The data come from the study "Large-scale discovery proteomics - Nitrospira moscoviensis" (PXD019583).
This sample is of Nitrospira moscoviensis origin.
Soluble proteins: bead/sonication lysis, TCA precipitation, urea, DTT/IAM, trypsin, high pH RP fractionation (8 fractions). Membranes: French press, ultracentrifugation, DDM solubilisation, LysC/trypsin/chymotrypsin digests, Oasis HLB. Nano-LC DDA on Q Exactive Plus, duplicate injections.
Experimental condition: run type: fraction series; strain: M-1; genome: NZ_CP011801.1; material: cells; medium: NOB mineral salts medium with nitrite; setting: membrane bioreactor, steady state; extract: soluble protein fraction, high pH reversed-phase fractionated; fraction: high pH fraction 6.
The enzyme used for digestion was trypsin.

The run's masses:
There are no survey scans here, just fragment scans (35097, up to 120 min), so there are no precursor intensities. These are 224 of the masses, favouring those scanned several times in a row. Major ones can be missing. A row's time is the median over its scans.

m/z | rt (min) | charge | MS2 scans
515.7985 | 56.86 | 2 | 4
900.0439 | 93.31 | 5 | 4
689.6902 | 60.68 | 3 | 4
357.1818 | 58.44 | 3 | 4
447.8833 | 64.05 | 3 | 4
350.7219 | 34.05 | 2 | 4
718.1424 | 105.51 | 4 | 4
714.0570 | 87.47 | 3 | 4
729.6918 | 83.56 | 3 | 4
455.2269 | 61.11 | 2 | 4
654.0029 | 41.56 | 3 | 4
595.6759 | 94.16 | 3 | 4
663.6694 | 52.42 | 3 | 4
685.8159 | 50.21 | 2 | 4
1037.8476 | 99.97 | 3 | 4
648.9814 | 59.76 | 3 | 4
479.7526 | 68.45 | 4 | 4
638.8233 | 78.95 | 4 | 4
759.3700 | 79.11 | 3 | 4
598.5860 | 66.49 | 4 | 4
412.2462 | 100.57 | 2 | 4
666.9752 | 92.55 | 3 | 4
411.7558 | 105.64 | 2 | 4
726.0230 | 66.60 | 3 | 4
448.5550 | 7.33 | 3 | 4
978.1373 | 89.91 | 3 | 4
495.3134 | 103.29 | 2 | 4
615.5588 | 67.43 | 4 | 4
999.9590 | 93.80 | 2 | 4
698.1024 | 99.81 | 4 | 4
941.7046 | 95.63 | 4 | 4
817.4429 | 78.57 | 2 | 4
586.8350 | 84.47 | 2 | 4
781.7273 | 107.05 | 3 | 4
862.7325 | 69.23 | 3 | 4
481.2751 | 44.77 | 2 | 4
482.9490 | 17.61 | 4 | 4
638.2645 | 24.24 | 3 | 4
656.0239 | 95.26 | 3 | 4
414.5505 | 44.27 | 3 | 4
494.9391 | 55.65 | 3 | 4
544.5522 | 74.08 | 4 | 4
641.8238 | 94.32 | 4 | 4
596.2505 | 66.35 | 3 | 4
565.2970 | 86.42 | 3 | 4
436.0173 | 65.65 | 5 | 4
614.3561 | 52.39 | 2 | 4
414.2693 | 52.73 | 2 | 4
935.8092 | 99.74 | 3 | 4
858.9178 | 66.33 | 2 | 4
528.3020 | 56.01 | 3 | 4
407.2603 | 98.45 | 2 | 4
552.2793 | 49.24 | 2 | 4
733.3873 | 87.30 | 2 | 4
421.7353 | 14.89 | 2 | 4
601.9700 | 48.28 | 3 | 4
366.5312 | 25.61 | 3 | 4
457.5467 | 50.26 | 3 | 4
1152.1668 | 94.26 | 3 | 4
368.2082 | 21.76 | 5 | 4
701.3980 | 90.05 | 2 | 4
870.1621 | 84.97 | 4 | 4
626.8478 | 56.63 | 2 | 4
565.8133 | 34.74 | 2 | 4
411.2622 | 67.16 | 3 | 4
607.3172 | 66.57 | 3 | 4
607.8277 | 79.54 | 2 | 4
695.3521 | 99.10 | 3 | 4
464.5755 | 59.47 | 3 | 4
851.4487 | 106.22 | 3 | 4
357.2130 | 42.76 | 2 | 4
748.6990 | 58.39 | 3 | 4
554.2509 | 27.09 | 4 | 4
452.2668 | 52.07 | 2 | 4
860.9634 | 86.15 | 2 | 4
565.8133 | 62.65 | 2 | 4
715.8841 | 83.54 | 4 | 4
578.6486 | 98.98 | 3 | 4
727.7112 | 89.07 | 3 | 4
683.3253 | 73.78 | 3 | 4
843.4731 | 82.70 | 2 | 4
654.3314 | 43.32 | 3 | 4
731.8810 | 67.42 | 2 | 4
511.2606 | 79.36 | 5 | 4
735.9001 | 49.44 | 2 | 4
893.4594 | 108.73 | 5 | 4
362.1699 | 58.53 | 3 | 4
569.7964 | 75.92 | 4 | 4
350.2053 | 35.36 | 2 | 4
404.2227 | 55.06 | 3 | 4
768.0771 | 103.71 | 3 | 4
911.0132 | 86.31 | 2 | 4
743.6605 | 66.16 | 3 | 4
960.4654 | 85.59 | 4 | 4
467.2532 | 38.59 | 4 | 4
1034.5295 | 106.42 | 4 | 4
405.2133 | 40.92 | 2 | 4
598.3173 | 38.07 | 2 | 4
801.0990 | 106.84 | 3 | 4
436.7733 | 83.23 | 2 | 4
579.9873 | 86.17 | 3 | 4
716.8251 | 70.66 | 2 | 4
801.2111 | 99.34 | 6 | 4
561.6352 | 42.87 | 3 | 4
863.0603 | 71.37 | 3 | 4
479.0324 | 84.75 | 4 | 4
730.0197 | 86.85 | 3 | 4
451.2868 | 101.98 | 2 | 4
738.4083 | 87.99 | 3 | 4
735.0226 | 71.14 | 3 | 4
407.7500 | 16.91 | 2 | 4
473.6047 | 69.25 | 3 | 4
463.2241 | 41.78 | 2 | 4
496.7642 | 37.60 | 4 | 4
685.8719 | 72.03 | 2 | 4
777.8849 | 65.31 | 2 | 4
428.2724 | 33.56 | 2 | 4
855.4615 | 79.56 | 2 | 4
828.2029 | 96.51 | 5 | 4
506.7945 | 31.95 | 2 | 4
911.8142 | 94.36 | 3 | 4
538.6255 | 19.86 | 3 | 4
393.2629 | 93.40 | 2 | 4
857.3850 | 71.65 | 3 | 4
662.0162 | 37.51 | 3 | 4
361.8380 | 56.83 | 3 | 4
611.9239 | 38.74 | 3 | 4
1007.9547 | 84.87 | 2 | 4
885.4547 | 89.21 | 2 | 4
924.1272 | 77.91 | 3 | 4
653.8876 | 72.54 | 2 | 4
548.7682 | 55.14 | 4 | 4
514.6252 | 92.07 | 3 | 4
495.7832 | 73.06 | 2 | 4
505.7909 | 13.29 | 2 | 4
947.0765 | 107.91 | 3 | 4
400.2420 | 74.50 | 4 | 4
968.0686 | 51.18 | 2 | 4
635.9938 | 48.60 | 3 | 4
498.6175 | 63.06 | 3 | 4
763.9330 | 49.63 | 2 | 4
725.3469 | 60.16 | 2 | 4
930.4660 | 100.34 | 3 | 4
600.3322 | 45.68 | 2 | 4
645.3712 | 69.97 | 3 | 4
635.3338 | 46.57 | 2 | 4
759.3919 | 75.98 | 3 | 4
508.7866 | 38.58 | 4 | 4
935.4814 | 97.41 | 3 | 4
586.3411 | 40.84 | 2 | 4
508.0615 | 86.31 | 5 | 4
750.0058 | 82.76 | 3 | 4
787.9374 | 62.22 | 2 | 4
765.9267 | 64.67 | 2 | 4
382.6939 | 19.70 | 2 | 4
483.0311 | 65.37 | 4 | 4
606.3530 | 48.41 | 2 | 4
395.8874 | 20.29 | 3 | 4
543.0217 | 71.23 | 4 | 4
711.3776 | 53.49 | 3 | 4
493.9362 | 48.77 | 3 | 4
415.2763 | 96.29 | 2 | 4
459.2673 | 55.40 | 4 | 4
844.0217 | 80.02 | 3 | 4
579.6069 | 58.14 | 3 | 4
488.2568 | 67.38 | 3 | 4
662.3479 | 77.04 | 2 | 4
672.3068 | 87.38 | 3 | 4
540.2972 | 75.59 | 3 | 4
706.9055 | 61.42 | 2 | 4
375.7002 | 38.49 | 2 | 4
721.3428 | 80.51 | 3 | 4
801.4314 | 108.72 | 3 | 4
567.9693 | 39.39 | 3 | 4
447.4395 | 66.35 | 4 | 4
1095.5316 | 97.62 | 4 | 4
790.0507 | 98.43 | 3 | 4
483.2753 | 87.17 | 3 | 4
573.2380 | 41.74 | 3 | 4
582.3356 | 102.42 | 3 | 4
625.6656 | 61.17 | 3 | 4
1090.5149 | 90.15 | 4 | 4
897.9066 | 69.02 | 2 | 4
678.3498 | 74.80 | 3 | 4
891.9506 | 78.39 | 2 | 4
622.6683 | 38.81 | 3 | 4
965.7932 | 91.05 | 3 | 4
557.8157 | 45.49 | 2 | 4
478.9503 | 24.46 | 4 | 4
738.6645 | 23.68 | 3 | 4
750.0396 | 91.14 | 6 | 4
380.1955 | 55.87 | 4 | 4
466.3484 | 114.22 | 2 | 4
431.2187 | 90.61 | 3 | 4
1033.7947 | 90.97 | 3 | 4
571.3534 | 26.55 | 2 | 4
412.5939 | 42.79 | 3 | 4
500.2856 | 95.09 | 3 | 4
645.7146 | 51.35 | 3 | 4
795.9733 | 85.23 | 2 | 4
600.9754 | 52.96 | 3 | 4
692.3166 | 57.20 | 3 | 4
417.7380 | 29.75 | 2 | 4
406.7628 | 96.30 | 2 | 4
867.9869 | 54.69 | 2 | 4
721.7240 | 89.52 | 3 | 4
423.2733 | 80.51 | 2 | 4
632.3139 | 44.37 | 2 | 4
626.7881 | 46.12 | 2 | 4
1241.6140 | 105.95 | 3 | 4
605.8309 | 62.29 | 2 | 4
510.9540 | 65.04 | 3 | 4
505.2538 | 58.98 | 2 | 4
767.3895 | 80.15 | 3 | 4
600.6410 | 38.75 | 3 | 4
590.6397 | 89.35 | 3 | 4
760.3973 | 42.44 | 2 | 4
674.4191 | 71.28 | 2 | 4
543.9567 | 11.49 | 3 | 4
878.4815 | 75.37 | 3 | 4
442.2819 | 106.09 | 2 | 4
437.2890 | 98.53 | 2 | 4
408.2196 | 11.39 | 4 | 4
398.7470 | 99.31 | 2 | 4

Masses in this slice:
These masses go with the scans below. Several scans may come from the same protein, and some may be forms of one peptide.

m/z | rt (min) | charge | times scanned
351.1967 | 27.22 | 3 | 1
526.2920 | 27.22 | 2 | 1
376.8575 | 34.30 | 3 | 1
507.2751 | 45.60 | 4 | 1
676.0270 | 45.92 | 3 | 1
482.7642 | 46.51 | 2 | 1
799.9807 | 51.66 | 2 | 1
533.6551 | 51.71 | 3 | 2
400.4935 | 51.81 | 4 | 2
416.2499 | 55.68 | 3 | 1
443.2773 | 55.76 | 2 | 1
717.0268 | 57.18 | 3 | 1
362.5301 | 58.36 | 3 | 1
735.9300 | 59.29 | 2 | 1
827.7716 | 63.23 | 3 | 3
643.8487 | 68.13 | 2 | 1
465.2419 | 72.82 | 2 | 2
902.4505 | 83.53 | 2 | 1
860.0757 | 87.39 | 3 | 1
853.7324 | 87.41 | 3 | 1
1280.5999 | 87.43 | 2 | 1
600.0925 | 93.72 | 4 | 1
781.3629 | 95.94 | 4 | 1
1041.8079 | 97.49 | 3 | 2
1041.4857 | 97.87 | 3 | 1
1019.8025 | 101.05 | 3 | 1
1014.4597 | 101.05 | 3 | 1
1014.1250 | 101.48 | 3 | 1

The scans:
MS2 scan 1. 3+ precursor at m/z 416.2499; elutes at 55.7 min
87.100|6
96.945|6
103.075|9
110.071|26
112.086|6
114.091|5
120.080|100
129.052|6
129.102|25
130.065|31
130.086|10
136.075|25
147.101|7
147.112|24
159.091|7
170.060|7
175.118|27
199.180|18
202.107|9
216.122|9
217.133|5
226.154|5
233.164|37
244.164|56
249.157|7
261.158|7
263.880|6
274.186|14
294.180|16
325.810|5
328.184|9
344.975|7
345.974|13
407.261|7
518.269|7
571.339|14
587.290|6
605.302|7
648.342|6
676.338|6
Fragment assignments: nothing assigned
Candidate sequences: unidentified

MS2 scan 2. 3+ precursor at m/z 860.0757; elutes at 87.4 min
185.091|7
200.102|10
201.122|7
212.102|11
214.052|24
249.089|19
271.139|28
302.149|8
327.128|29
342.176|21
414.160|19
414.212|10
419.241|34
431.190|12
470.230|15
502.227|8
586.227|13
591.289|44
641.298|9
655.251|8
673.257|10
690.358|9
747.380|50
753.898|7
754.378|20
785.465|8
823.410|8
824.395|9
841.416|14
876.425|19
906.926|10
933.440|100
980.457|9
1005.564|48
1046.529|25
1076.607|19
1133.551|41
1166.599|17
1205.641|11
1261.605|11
Fragment assignments:
* 419.241 = y3+ +MLR
* 591.289 = y5+ +GD
* 690.358 = y6+ +V
* 747.380 = y7+ +G
* 876.425 = y8+ +E
* 933.440 = y9+ +G
* 1046.529 = y10+ +L
* 1133.551 = y11+ +S
* 1261.605 = y12+ +Q
* 271.139 = b3+ +AAQ
* 342.176 = b4+ +A
* 470.230 = b5+ +Q
* 641.298 = b8+ +GGG
* 754.378 = b9+ +I
* 841.416 = b10+ +S
* 823.410 = b10-H2O+
* 824.395 = b10-NH3+
* 185.091 = int(SP)
* 200.102 = int(AQ)
* 201.122 = int(IS)
* 212.102 = int(PN)
* 327.128 = int(PND)
* 414.160 = int(SPND)
Candidate sequences:
1) AAQAQGGGISPNDM(ox)QSLGEGVGDMLR with an M+3 precursor - 85%
2) something else - 15%

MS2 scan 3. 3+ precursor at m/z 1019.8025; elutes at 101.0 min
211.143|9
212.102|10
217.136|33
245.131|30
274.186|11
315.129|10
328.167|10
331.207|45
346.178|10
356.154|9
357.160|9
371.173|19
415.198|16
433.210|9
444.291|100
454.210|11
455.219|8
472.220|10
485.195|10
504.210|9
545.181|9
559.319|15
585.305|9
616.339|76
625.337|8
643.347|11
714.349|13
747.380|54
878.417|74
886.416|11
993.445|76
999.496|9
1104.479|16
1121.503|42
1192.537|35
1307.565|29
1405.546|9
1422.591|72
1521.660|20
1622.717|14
Fragment assignments:
* 274.186 = y2+ +VR
* 331.207 = y3+ +G
* 444.291 = y4+ +L
* 559.319 = y5+ +D
* 616.339 = y6+ +G
* 747.380 = y7+ +M
* 878.417 = y8+ +M
* 993.445 = y9+ +D
* 1121.503 = y10+ +Q
* 1192.537 = y11+ +A
* 1307.565 = y12+ +D
* 1422.591 = y13+ +D
* 1521.660 = y14+ +V
* 1622.717 = y15+ +T
* 245.131 = b2+ +IM
* 346.178 = b3+ +T
* 433.210 = b4+ +S
* 1104.479 = y10-NH3+
* 328.167 = b3-H2O+
* 415.198 = b4-H2O+
* 217.136 = a2+
* 315.129 = int(DAQ)
* 504.210 = int(C(cam)TIE)
Candidate sequences:
1) IMTSP(ox)IC(cam)TIEGSQTVDDAQDMMGDLGVR with an M+1 precursor - 90%

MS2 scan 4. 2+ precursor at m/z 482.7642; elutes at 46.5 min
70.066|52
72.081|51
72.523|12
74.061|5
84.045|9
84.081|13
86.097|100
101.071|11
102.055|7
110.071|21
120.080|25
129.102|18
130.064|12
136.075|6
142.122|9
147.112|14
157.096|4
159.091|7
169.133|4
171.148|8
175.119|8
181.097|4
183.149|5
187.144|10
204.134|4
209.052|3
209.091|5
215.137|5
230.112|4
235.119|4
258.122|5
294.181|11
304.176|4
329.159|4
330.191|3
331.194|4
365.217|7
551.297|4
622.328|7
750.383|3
Fragment assignments:
* 147.112 = y1+ +K
* 294.181 = y2+ +F
* 365.217 = y3+ +A
* 551.297 = y4+ +W
* 622.328 = y5+ +A
* 750.383 = y6+ +Q
* 215.137 = b2+ +LT
* 129.102 = y1-H2O+
* 187.144 = a2+
* 329.159 = int(AWA)
* 74.061 = T immonium
* 84.045 = Q-NH3 immonium
* 84.081 = K-NH3 immonium
* 86.097 = L/I immonium
* 101.071 = Q immonium
* 120.080 = F immonium
* 159.091 = W immonium
Candidate sequences:
1) LTQAWAFK - 99%

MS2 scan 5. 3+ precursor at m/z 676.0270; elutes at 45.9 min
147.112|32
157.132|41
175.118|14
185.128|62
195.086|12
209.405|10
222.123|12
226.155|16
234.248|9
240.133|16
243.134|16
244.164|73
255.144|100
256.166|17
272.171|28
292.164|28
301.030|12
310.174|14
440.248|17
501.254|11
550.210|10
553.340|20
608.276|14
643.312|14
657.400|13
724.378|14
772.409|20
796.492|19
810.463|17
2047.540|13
Fragment assignments:
* 147.112 = y1+ +K
* 244.164 = y5++
* 772.409 = y15++
* 185.128 = b2+ +AL
* 256.166 = b3+ +A
* 157.132 = a2+
Candidate sequences:
1) ALALNPGHADTHNNLGVALK - 90%

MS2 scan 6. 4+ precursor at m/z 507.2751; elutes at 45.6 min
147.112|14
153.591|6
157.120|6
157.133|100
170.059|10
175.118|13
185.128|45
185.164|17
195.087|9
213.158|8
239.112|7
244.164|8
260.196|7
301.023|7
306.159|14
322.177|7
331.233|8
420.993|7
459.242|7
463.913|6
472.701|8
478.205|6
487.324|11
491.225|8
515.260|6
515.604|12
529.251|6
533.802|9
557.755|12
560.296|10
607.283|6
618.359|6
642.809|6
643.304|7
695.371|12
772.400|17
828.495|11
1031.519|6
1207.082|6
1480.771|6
The same neutral mass as scan 5, at another charge and at about the same time. Shared peaks include that scan's b2+, y1+, y5++ and y15++.
Fragment assignments:
* 147.112 = y1+ +K
* 260.196 = y2+ +L
* 331.233 = y3+ +A
* 487.324 = y5+ +GV
* 244.164 = y5++
* 828.495 = y8+ +NNL
* 533.802 = y10++ +TH
* 695.371 = y13++ +HAD
* 463.913 = y13+++
* 772.400 = y15++ +PG
* 515.260 = y15+++
* 185.128 = b2+ +AL
* 157.133 = a2+
* 195.087 = int(GH)
* 239.112 = int(TH)
* 478.205 = int(PGHAD)
Candidate sequences:
1) ALALNPGHADTHNNLGVALK - 90%

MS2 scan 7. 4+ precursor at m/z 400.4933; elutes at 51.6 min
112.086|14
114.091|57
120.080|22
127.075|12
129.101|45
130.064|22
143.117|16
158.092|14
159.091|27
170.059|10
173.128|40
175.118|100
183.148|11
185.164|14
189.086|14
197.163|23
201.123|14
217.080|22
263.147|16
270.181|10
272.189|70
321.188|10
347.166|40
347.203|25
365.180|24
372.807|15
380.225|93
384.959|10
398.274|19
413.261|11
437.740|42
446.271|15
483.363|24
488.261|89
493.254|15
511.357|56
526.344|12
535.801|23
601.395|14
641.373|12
Fragment assignments:
* 175.118 = y1+ +R
* 272.189 = y4++ +IVR
* 380.225 = y6++ +TD
* 437.740 = y7++ +D
* 488.261 = y8++ +T
* 398.274 = b4+
* 511.357 = b5+ +I
* 158.092 = y1-NH3+
* 413.261 = y3-NH3+
* 526.344 = y4-NH3+
* 641.373 = y5-NH3+
* 321.188 = y5-NH3++
* 535.801 = y9-H2O++
* 483.363 = a5+
* 189.086 = int(TD-CO)
* 217.080 = int(TD)
* 270.181 = int(LVG)
* 112.086 = R-NH3 immonium
Candidate sequences:
1) KLVGILTDTDIVRR - 99%

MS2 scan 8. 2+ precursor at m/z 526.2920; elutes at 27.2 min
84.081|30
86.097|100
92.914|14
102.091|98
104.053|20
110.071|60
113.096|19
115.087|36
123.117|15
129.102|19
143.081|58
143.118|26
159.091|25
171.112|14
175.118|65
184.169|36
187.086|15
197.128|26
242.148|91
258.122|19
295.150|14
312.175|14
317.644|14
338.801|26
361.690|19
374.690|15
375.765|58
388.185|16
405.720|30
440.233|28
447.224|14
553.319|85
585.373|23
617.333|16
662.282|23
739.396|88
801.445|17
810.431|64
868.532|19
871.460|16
Fragment assignments:
* 175.118 = y1+ +R
* 312.175 = y2+ +H
* 440.233 = y3+ +Q
* 553.319 = y4+ +I
* 739.396 = y5+ +W
* 810.431 = y6+ +A
* 405.720 = y6++
* 143.081 = b2+ +AA
* 242.148 = b3+ +V
* 295.150 = y2-NH3+
* 361.690 = y5-NH3++
* 115.087 = a2+
* 143.118 = int(AV-CO)
* 171.112 = int(AV)
* 258.122 = int(AW)
* 86.097 = L/I immonium
* 110.071 = H immonium
* 159.091 = W immonium
Candidate sequences:
1) AAVAWIQHR - 99%

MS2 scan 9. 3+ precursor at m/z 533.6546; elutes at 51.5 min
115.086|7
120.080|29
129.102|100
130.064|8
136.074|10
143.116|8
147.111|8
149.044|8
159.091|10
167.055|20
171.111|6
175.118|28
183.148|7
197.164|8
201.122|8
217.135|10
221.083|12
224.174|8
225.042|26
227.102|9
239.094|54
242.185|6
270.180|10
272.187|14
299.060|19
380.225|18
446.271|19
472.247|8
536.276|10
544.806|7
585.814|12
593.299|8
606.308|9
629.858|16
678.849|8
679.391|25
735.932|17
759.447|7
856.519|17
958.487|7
The same neutral mass as scan 7, at another charge and at about the same time. Recurring here: that scan's y1+, y4++ and y6++.
Fragment assignments:
* 175.118 = y1+ +R
* 272.187 = y4++ +IVR
* 759.447 = y6+ +TD
* 380.225 = y6++
* 544.806 = y9++ +LTD
* 629.858 = y11++ +GI
* 679.391 = y12++ +V
* 735.932 = y13++ +L
* 242.185 = b2+ +KL
* 958.487 = y8-NH3+
* 224.174 = b2-H2O+
* 270.180 = int(LVG)
Candidate sequences:
1) KLVGILTDTDIVRR - 99%

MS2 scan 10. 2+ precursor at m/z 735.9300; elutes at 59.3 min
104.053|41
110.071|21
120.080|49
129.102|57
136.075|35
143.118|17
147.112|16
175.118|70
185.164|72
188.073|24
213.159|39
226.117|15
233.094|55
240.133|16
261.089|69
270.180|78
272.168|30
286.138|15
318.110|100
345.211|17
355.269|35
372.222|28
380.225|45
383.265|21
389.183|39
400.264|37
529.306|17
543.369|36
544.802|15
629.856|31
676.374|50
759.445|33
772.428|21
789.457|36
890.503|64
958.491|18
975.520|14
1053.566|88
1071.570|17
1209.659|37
Relative to scan 9, the neutral mass is about 128.10 Da lighter. The peaks in common include that scan's y1+, y6+, y6++, y9++ and y11++.
Fragment assignments:
* 175.118 = y1+ +R
* 543.369 = y4+ +IVR
* 759.445 = y6+ +TD
* 380.225 = y6++
* 975.520 = y8+ +TD
* 544.802 = y9++ +L
* 629.856 = y11++ +GI
* 213.159 = b2+ +LV
* 270.180 = b3+ +G
* 383.265 = b4+ +I
* 958.491 = y8-NH3+
* 1071.570 = y9-NH3+
* 185.164 = a2+
* 355.269 = a4+
Candidate sequences:
1) LVGILTDTDIVRR - 99%
Looks chimeric with: MEGVYTLFEKPR, 2+, precursor 735.37. Ions: b2+ 261.089, y2+ 272.168, b3+ 318.110, y3+ 400.264, y4+ 529.306, y5+ 676.374, y6+ 789.457, y7+ 890.503, y8+ 1053.566, y10+ 1209.659

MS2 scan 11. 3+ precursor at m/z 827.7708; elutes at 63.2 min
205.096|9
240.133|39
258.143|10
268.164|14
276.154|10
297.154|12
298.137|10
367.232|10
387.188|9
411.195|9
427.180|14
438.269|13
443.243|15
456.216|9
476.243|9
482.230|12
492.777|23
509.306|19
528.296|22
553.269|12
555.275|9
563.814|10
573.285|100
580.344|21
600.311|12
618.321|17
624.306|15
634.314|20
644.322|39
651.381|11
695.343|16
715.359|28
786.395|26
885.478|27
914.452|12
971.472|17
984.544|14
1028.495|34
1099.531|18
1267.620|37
Fragment assignments: nothing assigned
Candidate sequences: no reliable match

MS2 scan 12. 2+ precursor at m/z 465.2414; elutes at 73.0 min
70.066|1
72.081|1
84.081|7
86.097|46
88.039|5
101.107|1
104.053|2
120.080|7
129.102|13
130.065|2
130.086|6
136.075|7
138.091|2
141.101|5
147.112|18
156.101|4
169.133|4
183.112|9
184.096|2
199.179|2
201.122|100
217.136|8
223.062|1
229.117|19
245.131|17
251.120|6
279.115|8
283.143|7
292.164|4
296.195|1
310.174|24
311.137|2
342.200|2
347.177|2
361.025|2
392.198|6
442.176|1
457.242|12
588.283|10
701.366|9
Fragment assignments:
* 147.112 = y1+ +K
* 310.174 = y2+ +Y
* 457.242 = y3+ +F
* 588.283 = y4+ +M
* 701.366 = y5+ +L
* 229.117 = b2+ +DL
* 342.200 = b3+ +L
* 129.102 = y1-H2O+
* 130.086 = y1-NH3+
* 292.164 = y2-H2O+
* 88.039 = a1+
* 201.122 = a2+
* 217.136 = int(LM-CO)
* 245.131 = int(LM)
* 251.120 = int(MF-CO)
* 279.115 = int(MF)
* 283.143 = int(FY-CO)
* 311.137 = int(FY)
* 392.198 = int(LMF)
* 442.176 = int(MFY)
* 84.081 = K-NH3 immonium
* 86.097 = L/I immonium
* 101.107 = K immonium
* 104.053 = M immonium
* 120.080 = F immonium
* 136.075 = Y immonium
Candidate sequences:
1) DLLMFYK - 99%

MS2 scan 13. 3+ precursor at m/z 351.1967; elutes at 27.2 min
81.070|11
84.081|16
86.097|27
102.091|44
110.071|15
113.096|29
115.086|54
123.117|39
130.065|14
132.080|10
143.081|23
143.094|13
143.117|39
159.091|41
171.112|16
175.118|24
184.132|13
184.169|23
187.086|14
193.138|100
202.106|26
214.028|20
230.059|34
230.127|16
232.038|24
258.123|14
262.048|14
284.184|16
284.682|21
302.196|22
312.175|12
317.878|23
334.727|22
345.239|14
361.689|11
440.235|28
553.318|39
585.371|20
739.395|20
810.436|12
Same neutral mass as scan 8, in a different charge state and at about the same time. Recurring here: scan 8's b2+, y1+, y2+, y3+, y4+, y5+ and y6+.
Fragment assignments:
* 175.118 = y1+ +R
* 312.175 = y2+ +H
* 440.235 = y3+ +Q
* 553.318 = y4+ +I
* 739.395 = y5+ +W
* 810.436 = y6+ +A
* 143.081 = b2+ +AA
* 361.689 = y5-NH3++
* 115.086 = a2+
* 86.097 = L/I immonium
* 110.071 = H immonium
* 159.091 = W immonium
Candidate sequences:
1) AAVAWIQHR - 99%

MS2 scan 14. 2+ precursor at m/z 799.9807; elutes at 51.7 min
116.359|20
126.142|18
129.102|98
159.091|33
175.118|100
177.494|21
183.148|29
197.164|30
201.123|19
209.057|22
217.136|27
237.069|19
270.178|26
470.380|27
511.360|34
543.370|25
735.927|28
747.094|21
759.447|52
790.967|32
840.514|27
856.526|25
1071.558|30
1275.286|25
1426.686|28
Same neutral mass as scan 9, in a different charge state and at about the same time. Recurring here: scan 9's y1+, y6+ and y13++.
Fragment assignments:
* 175.118 = y1+ +R
* 543.370 = y4+ +IVR
* 759.447 = y6+ +TD
* 735.927 = y13++
* 511.360 = b5+
* 840.514 = b8+ +LTD
* 1071.558 = y9-NH3+
* 790.967 = parent-H2O++
* 270.178 = int(LVG)
Candidate sequences:
1) KLVGILTDTDIVRR - 90%

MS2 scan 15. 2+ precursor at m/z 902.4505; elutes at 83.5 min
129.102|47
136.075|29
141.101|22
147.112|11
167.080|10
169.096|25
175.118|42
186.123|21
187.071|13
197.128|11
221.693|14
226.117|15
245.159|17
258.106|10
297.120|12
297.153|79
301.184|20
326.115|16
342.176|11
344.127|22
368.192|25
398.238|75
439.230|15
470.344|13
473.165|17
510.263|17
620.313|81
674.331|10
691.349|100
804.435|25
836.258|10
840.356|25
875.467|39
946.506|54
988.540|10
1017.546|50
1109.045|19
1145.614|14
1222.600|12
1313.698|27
Fragment assignments:
* 175.118 = y1+ +R
* 620.313 = y5+
* 691.349 = y6+ +A
* 804.435 = y7+ +I
* 875.467 = y8+ +A
* 946.506 = y9+ +A
* 1017.546 = y10+ +A
* 1145.614 = y11+ +Q
* 1313.698 = y13+ +PA
* 674.331 = y6-NH3+
* 840.356 = b8-NH3+
* 141.101 = int(PA-CO)
* 169.096 = int(PA)
* 297.153 = int(PAQ)
* 342.176 = int(AQAA)
* 368.192 = int(PAQA)
* 439.230 = int(PAQAA)
* 510.263 = int(PAQAAA)
Candidate sequences:
1) C(cam)SIEPAQAAAIAPSFNR with an M+1 precursor - 90%

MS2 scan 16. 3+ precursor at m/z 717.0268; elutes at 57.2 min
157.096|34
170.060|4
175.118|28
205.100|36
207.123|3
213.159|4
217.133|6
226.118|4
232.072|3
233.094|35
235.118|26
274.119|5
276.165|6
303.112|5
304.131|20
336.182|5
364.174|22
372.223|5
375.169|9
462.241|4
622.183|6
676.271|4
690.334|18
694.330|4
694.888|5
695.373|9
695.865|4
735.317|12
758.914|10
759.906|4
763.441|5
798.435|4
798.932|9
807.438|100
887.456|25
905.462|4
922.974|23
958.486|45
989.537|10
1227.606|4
Fragment assignments:
* 175.118 = y1+ +R
* 763.441 = y7+
* 989.537 = y9+ +PE
* 694.888 = y13++
* 758.914 = y15++ +GA
* 807.438 = y16++ +P
* 887.456 = y17++ +C(cam)
* 922.974 = y18++ +A
* 958.486 = y19++ +A
* 233.094 = b2+ +TM
* 304.131 = b3+ +A
* 375.169 = b4+ +A
* 798.435 = y16-H2O++
* 798.932 = y16-NH3++
* 205.100 = a2+
* 213.159 = int(LV)
* 226.118 = int(PGA)
* 232.072 = int(AC(cam))
* 274.119 = int(MAA)
* 303.112 = int(AAC(cam))
Candidate sequences:
1) TMAAC(cam)PGAGSVRPESAAFLVR with an M+1 precursor - 90%

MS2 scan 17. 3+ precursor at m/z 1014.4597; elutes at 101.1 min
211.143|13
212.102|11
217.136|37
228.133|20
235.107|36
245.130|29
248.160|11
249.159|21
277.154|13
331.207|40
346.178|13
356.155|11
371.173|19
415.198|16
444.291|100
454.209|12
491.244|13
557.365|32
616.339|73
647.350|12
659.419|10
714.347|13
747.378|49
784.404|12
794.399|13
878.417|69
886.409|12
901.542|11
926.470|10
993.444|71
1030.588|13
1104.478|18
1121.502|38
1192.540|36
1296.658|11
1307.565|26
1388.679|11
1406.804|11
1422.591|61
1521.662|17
Fragment assignments:
* 331.207 = y3+ +GVR
* 444.291 = y4+ +L
* 616.339 = y6+ +GD
* 747.378 = y7+ +M
* 878.417 = y8+ +M
* 993.444 = y9+ +D
* 1121.502 = y10+ +Q
* 1192.540 = y11+ +A
* 1307.565 = y12+ +D
* 1422.591 = y13+ +D
* 1521.662 = y14+ +V
* 245.130 = b2+ +IM
* 346.178 = b3+ +T
* 1104.478 = y10-NH3+
* 415.198 = b4-H2O+
* 886.409 = b8-H2O+
* 217.136 = a2+
* 211.143 = int(PI)
* 371.173 = int(PIC(cam))
* 714.347 = int(PIC(cam)TIE)
Candidate sequences:
1) IMTSPIC(cam)TIEGSQTVDDAQDMMGDLGVR with an M+1 precursor - 90%

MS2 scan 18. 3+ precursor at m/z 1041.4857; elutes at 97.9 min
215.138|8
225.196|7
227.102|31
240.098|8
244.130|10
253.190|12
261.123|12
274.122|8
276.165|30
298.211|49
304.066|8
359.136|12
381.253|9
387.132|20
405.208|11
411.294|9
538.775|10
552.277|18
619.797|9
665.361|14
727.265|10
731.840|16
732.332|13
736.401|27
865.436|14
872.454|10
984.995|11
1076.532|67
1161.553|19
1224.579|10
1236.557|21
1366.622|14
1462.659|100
Fragment assignments:
* 276.165 = y2+ +TR
* 405.208 = y3+ +E
* 552.277 = y4+ +F
* 665.361 = y5+ +I
* 736.401 = y6+ +A
* 865.436 = y7+ +E
* 1076.532 = y9+ +PN
* 538.775 = y9++
* 1236.557 = y10+ +C(cam)
* 1462.659 = y12+ +PE
* 731.840 = y12++
* 298.211 = b3+ +ALL
* 411.294 = b4+ +I
* 872.454 = b8+
* 215.138 = int(IT)
* 227.102 = int(PE)
* 274.122 = int(C(cam)I)
* 387.132 = int(PEC(cam))
* 727.265 = int(PEC(cam)PNE)
Candidate sequences:
1) ALLITAEC(cam)INC(cam)GAC(cam)LPEC(cam)PNEAIFETR - 90%

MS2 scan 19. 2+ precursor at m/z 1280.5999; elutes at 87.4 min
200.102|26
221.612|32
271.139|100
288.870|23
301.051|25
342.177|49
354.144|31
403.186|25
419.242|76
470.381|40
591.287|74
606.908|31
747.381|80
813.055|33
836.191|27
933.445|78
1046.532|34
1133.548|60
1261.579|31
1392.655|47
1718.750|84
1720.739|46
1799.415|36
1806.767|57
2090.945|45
Fragment assignments:
* 419.242 = y3+ +MLR
* 591.287 = y5+ +GD
* 747.381 = y7+ +GV
* 933.445 = y9+ +GE
* 1046.532 = y10+ +L
* 1133.548 = y11+ +S
* 1392.655 = y13+ +MQ
* 1718.750 = y16+ +PND
* 271.139 = b3+ +AAQ
* 342.177 = b4+ +A
* 200.102 = int(AQ)
Candidate sequences:
1) AAQAQGGGISPNDMQSLGEGVGDMLR with an M+1 precursor - 75%
2) AAQAQGGGISPN(deam)DMQSLGEGVGDMLR - 15%

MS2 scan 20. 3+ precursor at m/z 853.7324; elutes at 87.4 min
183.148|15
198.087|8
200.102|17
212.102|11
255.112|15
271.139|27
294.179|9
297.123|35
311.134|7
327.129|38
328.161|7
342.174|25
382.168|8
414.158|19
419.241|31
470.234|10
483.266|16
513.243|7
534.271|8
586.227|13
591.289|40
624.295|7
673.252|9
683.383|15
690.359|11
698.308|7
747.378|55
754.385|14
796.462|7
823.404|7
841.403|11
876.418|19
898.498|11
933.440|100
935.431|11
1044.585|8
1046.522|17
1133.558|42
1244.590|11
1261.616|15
Fragment assignments:
* 419.241 = y3+ +MLR
* 534.271 = y4+ +D
* 591.289 = y5+ +G
* 690.359 = y6+ +V
* 747.378 = y7+ +G
* 876.418 = y8+ +E
* 933.440 = y9+ +G
* 1046.522 = y10+ +L
* 1133.558 = y11+ +S
* 1261.616 = y12+ +Q
* 1244.590 = y25++
* 271.139 = b3+ +AAQ
* 342.174 = b4+ +A
* 470.234 = b5+ +Q
* 754.385 = b9+
* 841.403 = b10+ +S
* 823.404 = b10-H2O+
* 200.102 = int(AQ)
* 212.102 = int(PN)
* 327.129 = int(PND)
* 328.161 = int(QAQ)
* 414.158 = int(SPND)
* 586.227 = int(PNDMQ)
Candidate sequences:
1) AAQAQGGGISPNDMQSLGEGVGDMLR - 99%

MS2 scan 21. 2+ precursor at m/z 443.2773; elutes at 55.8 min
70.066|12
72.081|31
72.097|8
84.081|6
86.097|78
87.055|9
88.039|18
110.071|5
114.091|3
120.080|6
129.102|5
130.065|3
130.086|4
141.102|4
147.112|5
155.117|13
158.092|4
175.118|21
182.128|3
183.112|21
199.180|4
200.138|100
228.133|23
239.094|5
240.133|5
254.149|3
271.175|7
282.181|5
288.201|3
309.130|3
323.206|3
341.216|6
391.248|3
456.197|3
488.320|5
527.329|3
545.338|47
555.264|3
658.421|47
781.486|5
Fragment assignments:
* 175.118 = y1+ +R
* 288.201 = y2+ +I
* 545.338 = y4+ +KE
* 658.421 = y5+ +L
* 228.133 = b2+ +NL
* 341.216 = b3+ +L
* 158.092 = y1-NH3+
* 271.175 = y2-NH3+
* 527.329 = y4-H2O+
* 323.206 = b3-H2O+
* 87.055 = a1+
* 200.138 = a2+
* 84.081 = K-NH3 immonium
* 86.097 = L/I immonium
Candidate sequences:
1) NLLKEIR - 95%

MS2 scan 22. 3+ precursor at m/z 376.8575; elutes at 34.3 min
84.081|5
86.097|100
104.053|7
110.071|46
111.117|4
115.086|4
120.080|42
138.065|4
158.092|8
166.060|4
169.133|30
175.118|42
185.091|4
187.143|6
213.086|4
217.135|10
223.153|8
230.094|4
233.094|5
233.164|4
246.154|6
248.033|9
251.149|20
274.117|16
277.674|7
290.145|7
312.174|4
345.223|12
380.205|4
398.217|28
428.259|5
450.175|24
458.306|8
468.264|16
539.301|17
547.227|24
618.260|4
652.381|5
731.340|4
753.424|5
Fragment assignments:
* 175.118 = y1+ +R
* 290.145 = y2+ +D
* 450.175 = y3+ +C(cam)
* 547.227 = y4+ +P
* 274.117 = y4++
* 618.260 = y5+ +A
* 731.340 = y6+ +L
* 398.217 = b3+ +FLH
* 158.092 = y1-NH3+
* 380.205 = b3-H2O+
* 233.164 = a2+
* 223.153 = int(LH-CO)
* 251.149 = int(LH)
* 86.097 = L/I immonium
* 110.071 = H immonium
* 120.080 = F immonium
Candidate sequences:
1) FLHLAPC(cam)DR - 99%

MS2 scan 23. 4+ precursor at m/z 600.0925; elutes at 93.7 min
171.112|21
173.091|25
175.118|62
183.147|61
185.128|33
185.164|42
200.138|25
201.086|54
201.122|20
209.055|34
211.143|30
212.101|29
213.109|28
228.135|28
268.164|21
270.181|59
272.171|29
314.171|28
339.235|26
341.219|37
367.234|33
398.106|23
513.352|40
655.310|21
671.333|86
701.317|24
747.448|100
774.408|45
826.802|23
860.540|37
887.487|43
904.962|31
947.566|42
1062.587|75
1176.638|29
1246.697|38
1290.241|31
Fragment assignments: nothing assigned
Candidate sequences: no confident match
Some peaks fit a peptide that may have been co-isolated: NKEEGLPIGVIAIDSIFSPIKR, 4+, precursor 599.84. Ions: y1+ 175.118, y4+ 513.352, b6+ 671.333, y6+ 747.448, y7+ 860.540, y8+ 947.566

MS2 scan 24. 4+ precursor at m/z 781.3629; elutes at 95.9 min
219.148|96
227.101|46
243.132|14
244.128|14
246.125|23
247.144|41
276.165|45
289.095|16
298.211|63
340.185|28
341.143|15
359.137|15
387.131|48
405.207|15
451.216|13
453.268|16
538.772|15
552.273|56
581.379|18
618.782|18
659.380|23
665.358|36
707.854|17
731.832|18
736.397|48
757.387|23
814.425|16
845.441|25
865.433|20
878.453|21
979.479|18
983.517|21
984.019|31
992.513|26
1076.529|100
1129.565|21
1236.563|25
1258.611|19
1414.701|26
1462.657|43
The same neutral mass as scan 18, in a different charge state, but 2 min earlier. Shared peaks include that scan's y5+, y6+, y7+, y9+, y9++, y10+, y12+ and y12++.
Fragment assignments:
* 276.165 = y2+ +TR
* 405.207 = y3+ +E
* 552.273 = y4+ +F
* 665.358 = y5+ +I
* 736.397 = y6+ +A
* 865.433 = y7+ +E
* 979.479 = y8+ +N
* 1076.529 = y9+ +P
* 538.772 = y9++
* 1236.563 = y10+ +C(cam)
* 618.782 = y10++
* 1462.657 = y12+ +PE
* 731.832 = y12++
* 298.211 = b3+ +ALL
* 227.101 = int(PE)
* 289.095 = int(C(cam)GA)
* 340.185 = int(LPE)
* 341.143 = int(PNE)
* 387.131 = int(PEC(cam))
Candidate sequences:
1) ALLITAEC(cam)INC(cam)GAC(cam)LPEC(cam)PNEAIFETR - 90%

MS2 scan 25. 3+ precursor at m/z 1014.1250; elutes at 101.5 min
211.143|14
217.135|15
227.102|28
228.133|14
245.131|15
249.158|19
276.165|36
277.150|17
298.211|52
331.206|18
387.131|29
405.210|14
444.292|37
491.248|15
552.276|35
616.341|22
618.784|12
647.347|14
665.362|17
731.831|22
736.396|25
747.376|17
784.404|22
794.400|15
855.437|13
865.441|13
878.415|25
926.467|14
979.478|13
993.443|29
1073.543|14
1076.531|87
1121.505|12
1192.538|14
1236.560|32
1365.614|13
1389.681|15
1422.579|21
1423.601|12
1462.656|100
Fragment assignments:
* 331.206 = y3+ +GVR
* 444.292 = y4+ +L
* 616.341 = y6+ +GD
* 747.376 = y7+ +M
* 878.415 = y8+ +M
* 993.443 = y9+ +D
* 1121.505 = y10+ +Q
* 1192.538 = y11+ +A
* 1422.579 = y13+ +DD
* 245.131 = b2+ +IM
* 217.135 = a2+
Candidate sequences:
1) IMTSPIC(cam)TIEGSQTVDDAQDMMGDLGVR - 90%

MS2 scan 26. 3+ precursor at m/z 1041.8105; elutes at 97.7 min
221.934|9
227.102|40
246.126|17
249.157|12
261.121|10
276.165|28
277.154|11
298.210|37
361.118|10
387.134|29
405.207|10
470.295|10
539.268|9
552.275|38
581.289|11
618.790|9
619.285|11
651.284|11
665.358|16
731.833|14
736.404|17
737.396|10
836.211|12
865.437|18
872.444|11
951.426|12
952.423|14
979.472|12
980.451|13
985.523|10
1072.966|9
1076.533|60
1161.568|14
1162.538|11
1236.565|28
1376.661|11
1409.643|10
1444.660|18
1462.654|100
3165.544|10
Compared with scan 18, the neutral mass is about 0.97 Da heavier. Recurring here: that scan's y4+, y5+, y6+, y7+, y9+, y10+, y12+ and y12++.
Fragment assignments:
* 276.165 = y2+ +TR
* 405.207 = y3+ +E
* 552.275 = y4+ +F
* 665.358 = y5+ +I
* 736.404 = y6+ +A
* 865.437 = y7+ +E
* 979.472 = y8+ +N
* 1076.533 = y9+ +P
* 1236.565 = y10+ +C(cam)
* 618.790 = y10++
* 1462.654 = y12+ +PE
* 731.833 = y12++
* 298.210 = b3+ +ALL
* 872.444 = b8+
* 985.523 = b9+ +I
* 1444.660 = y12-H2O+
* 227.102 = int(PE)
* 361.118 = int(AEC(cam))
* 387.134 = int(PEC(cam))
Candidate sequences:
1) ALLITAEC(cam)IN(deam)C(cam)GAC(cam)LPEC(cam)PNEAIFETR - 55%
2) ALLITAEC(cam)INC(cam)GAC(cam)LPEC(cam)PNEAIFETR with an M+1 precursor - 35%

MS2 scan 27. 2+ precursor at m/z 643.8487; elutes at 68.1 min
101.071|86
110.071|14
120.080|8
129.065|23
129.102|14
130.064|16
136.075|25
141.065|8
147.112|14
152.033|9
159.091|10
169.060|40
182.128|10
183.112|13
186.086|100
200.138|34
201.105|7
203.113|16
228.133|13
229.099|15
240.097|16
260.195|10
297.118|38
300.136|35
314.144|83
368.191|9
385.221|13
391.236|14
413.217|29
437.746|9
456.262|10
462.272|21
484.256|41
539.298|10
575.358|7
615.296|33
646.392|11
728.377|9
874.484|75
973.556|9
Fragment assignments:
* 147.112 = y1+ +K
* 260.195 = y2+ +L
* 391.236 = y3+ +M
* 462.272 = y4+ +A
* 575.358 = y5+ +L
* 646.392 = y6+ +A
* 874.484 = y8+ +PM
* 437.746 = y8++
* 973.556 = y9+ +V
* 186.086 = b2+ +GQ
* 314.144 = b3+ +Q
* 129.102 = y1-H2O+
* 169.060 = b2-NH3+
* 297.118 = b3-NH3+
* 200.138 = int(QV-CO)
* 201.105 = int(PM-CO)
* 228.133 = int(QV)
* 229.099 = int(PM)
* 300.136 = int(PMA)
* 413.217 = int(PMAL)
* 484.256 = int(PMALA)
* 615.296 = int(PMALAM)
* 101.071 = Q immonium
Candidate sequences:
1) GQQVPMALAMLK - 99%

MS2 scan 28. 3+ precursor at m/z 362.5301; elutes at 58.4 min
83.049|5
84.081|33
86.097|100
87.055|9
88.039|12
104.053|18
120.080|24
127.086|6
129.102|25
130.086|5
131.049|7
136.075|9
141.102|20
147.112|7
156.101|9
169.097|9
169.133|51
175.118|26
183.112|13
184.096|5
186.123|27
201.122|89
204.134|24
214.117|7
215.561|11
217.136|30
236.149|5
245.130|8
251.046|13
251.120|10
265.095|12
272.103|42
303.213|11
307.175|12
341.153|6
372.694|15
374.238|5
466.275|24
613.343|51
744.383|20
Relative to scan 12, this peptide measures about 156.10 Da heavier. Shifted by that mass: scan 12's y1+ to 303.213 (y2+ here), y2+ to 466.275 (y3+ here), y3+ to 613.343 (y4+ here), y4+ to 744.383 (y5+ here).
Fragment assignments:
* 175.118 = y1+ +R
* 303.213 = y2+ +K
* 466.275 = y3+ +Y
* 613.343 = y4+ +F
* 307.175 = y4++
* 744.383 = y5+ +M
* 372.694 = y5++
* 88.039 = a1+
* 201.122 = a2+
* 217.136 = int(LM-CO)
* 245.130 = int(LM)
* 84.081 = K-NH3 immonium
* 86.097 = L/I immonium
* 104.053 = M immonium
* 120.080 = F immonium
* 136.075 = Y immonium
Candidate sequences:
1) DLLMFYKR - 99%

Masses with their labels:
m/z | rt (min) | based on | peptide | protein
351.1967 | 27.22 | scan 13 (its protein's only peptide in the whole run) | AAVAWIQHR | Transmembrane protein (A0A0K2G9G3) (rests on one peptide)
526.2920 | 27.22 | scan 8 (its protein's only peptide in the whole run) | AAVAWIQHR | Transmembrane protein (A0A0K2G9G3) (rests on one peptide)
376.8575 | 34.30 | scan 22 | FLHLAPC(cam)DR | Uncharacterized protein (A0A0K2GFA2)
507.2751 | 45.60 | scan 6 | ALALNPGHADTHNNLGVALK | Uncharacterized protein (A0A0K2GFA2)
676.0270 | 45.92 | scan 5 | ALALNPGHADTHNNLGVALK | Uncharacterized protein (A0A0K2GFA2)
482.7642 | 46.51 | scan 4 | LTQAWAFK | Uncharacterized protein (A0A0K2GFA2)
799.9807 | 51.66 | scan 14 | KLVGILTDTDIVRR | CBS domain-containing protein (A0A0K2GB32)
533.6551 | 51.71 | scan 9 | KLVGILTDTDIVRR | CBS domain-containing protein (A0A0K2GB32)
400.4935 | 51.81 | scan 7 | KLVGILTDTDIVRR | CBS domain-containing protein (A0A0K2GB32)
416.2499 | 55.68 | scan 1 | unlabelled | -
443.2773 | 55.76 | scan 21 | NLLKEIR | Uncharacterized protein (A0A0K2GDQ3)
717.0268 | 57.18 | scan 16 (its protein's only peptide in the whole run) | TMAAC(cam)PGAGSVRPESAAFLVR with an M+1 precursor | BioF2-like acetyltransferase domain-containing protein (A0A0K2GFZ2) (rests on one peptide)
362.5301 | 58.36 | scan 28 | DLLMFYKR | CBS domain-containing protein (A0A0K2GB32)
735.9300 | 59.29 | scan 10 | LVGILTDTDIVRR | CBS domain-containing protein (A0A0K2GB32)
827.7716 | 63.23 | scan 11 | unlabelled | -
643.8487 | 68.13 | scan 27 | GQQVPMALAMLK | rplV
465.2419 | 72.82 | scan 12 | DLLMFYK | CBS domain-containing protein (A0A0K2GB32)
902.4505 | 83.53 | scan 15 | C(cam)SIEPAQAAAIAPSFNR with an M+1 precursor | Uncharacterized protein (A0A0K2GFA2)
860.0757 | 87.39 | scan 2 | AAQAQGGGISPNDM(ox)QSLGEGVGDMLR with an M+3 precursor | tatA
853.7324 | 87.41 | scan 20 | AAQAQGGGISPNDMQSLGEGVGDMLR | tatA
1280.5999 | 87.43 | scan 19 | AAQAQGGGISPNDMQSLGEGVGDMLR with an M+1 precursor (uncertain) | tatA
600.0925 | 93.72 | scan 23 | unlabelled | -
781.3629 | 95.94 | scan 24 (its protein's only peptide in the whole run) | ALLITAEC(cam)INC(cam)GAC(cam)LPEC(cam)PNEAIFETR | yfhL (rests on one peptide)
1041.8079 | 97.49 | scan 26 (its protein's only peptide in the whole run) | ALLITAEC(cam)IN(deam)C(cam)GAC(cam)LPEC(cam)PNEAIFETR (uncertain) | yfhL (rests on one peptide)
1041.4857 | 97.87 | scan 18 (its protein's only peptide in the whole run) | ALLITAEC(cam)INC(cam)GAC(cam)LPEC(cam)PNEAIFETR | yfhL (rests on one peptide)
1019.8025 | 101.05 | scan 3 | IMTSP(ox)IC(cam)TIEGSQTVDDAQDMMGDLGVR with an M+1 precursor | CBS domain-containing protein (A0A0K2GB32)
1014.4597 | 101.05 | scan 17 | IMTSPIC(cam)TIEGSQTVDDAQDMMGDLGVR with an M+1 precursor | CBS domain-containing protein (A0A0K2GB32)
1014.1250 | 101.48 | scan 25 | IMTSPIC(cam)TIEGSQTVDDAQDMMGDLGVR | CBS domain-containing protein (A0A0K2GB32)

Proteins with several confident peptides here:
- Scans 3, 7, 9, 10, 12, 14, 17, 25 and 28: 5 peptides of CBS domain-containing protein (NITMOv2_1735, A0A0K2GB32). These scans cover residues 44-57, 73-100 and 118-125 of its 144 residues.
- Scans 4, 5, 6, 15 and 22: 4 peptides of Uncharacterized protein (NITMOv2_3243, A0A0K2GFA2). These scans cover residues 153-172, 320-345 and 438-445 of its 565 residues.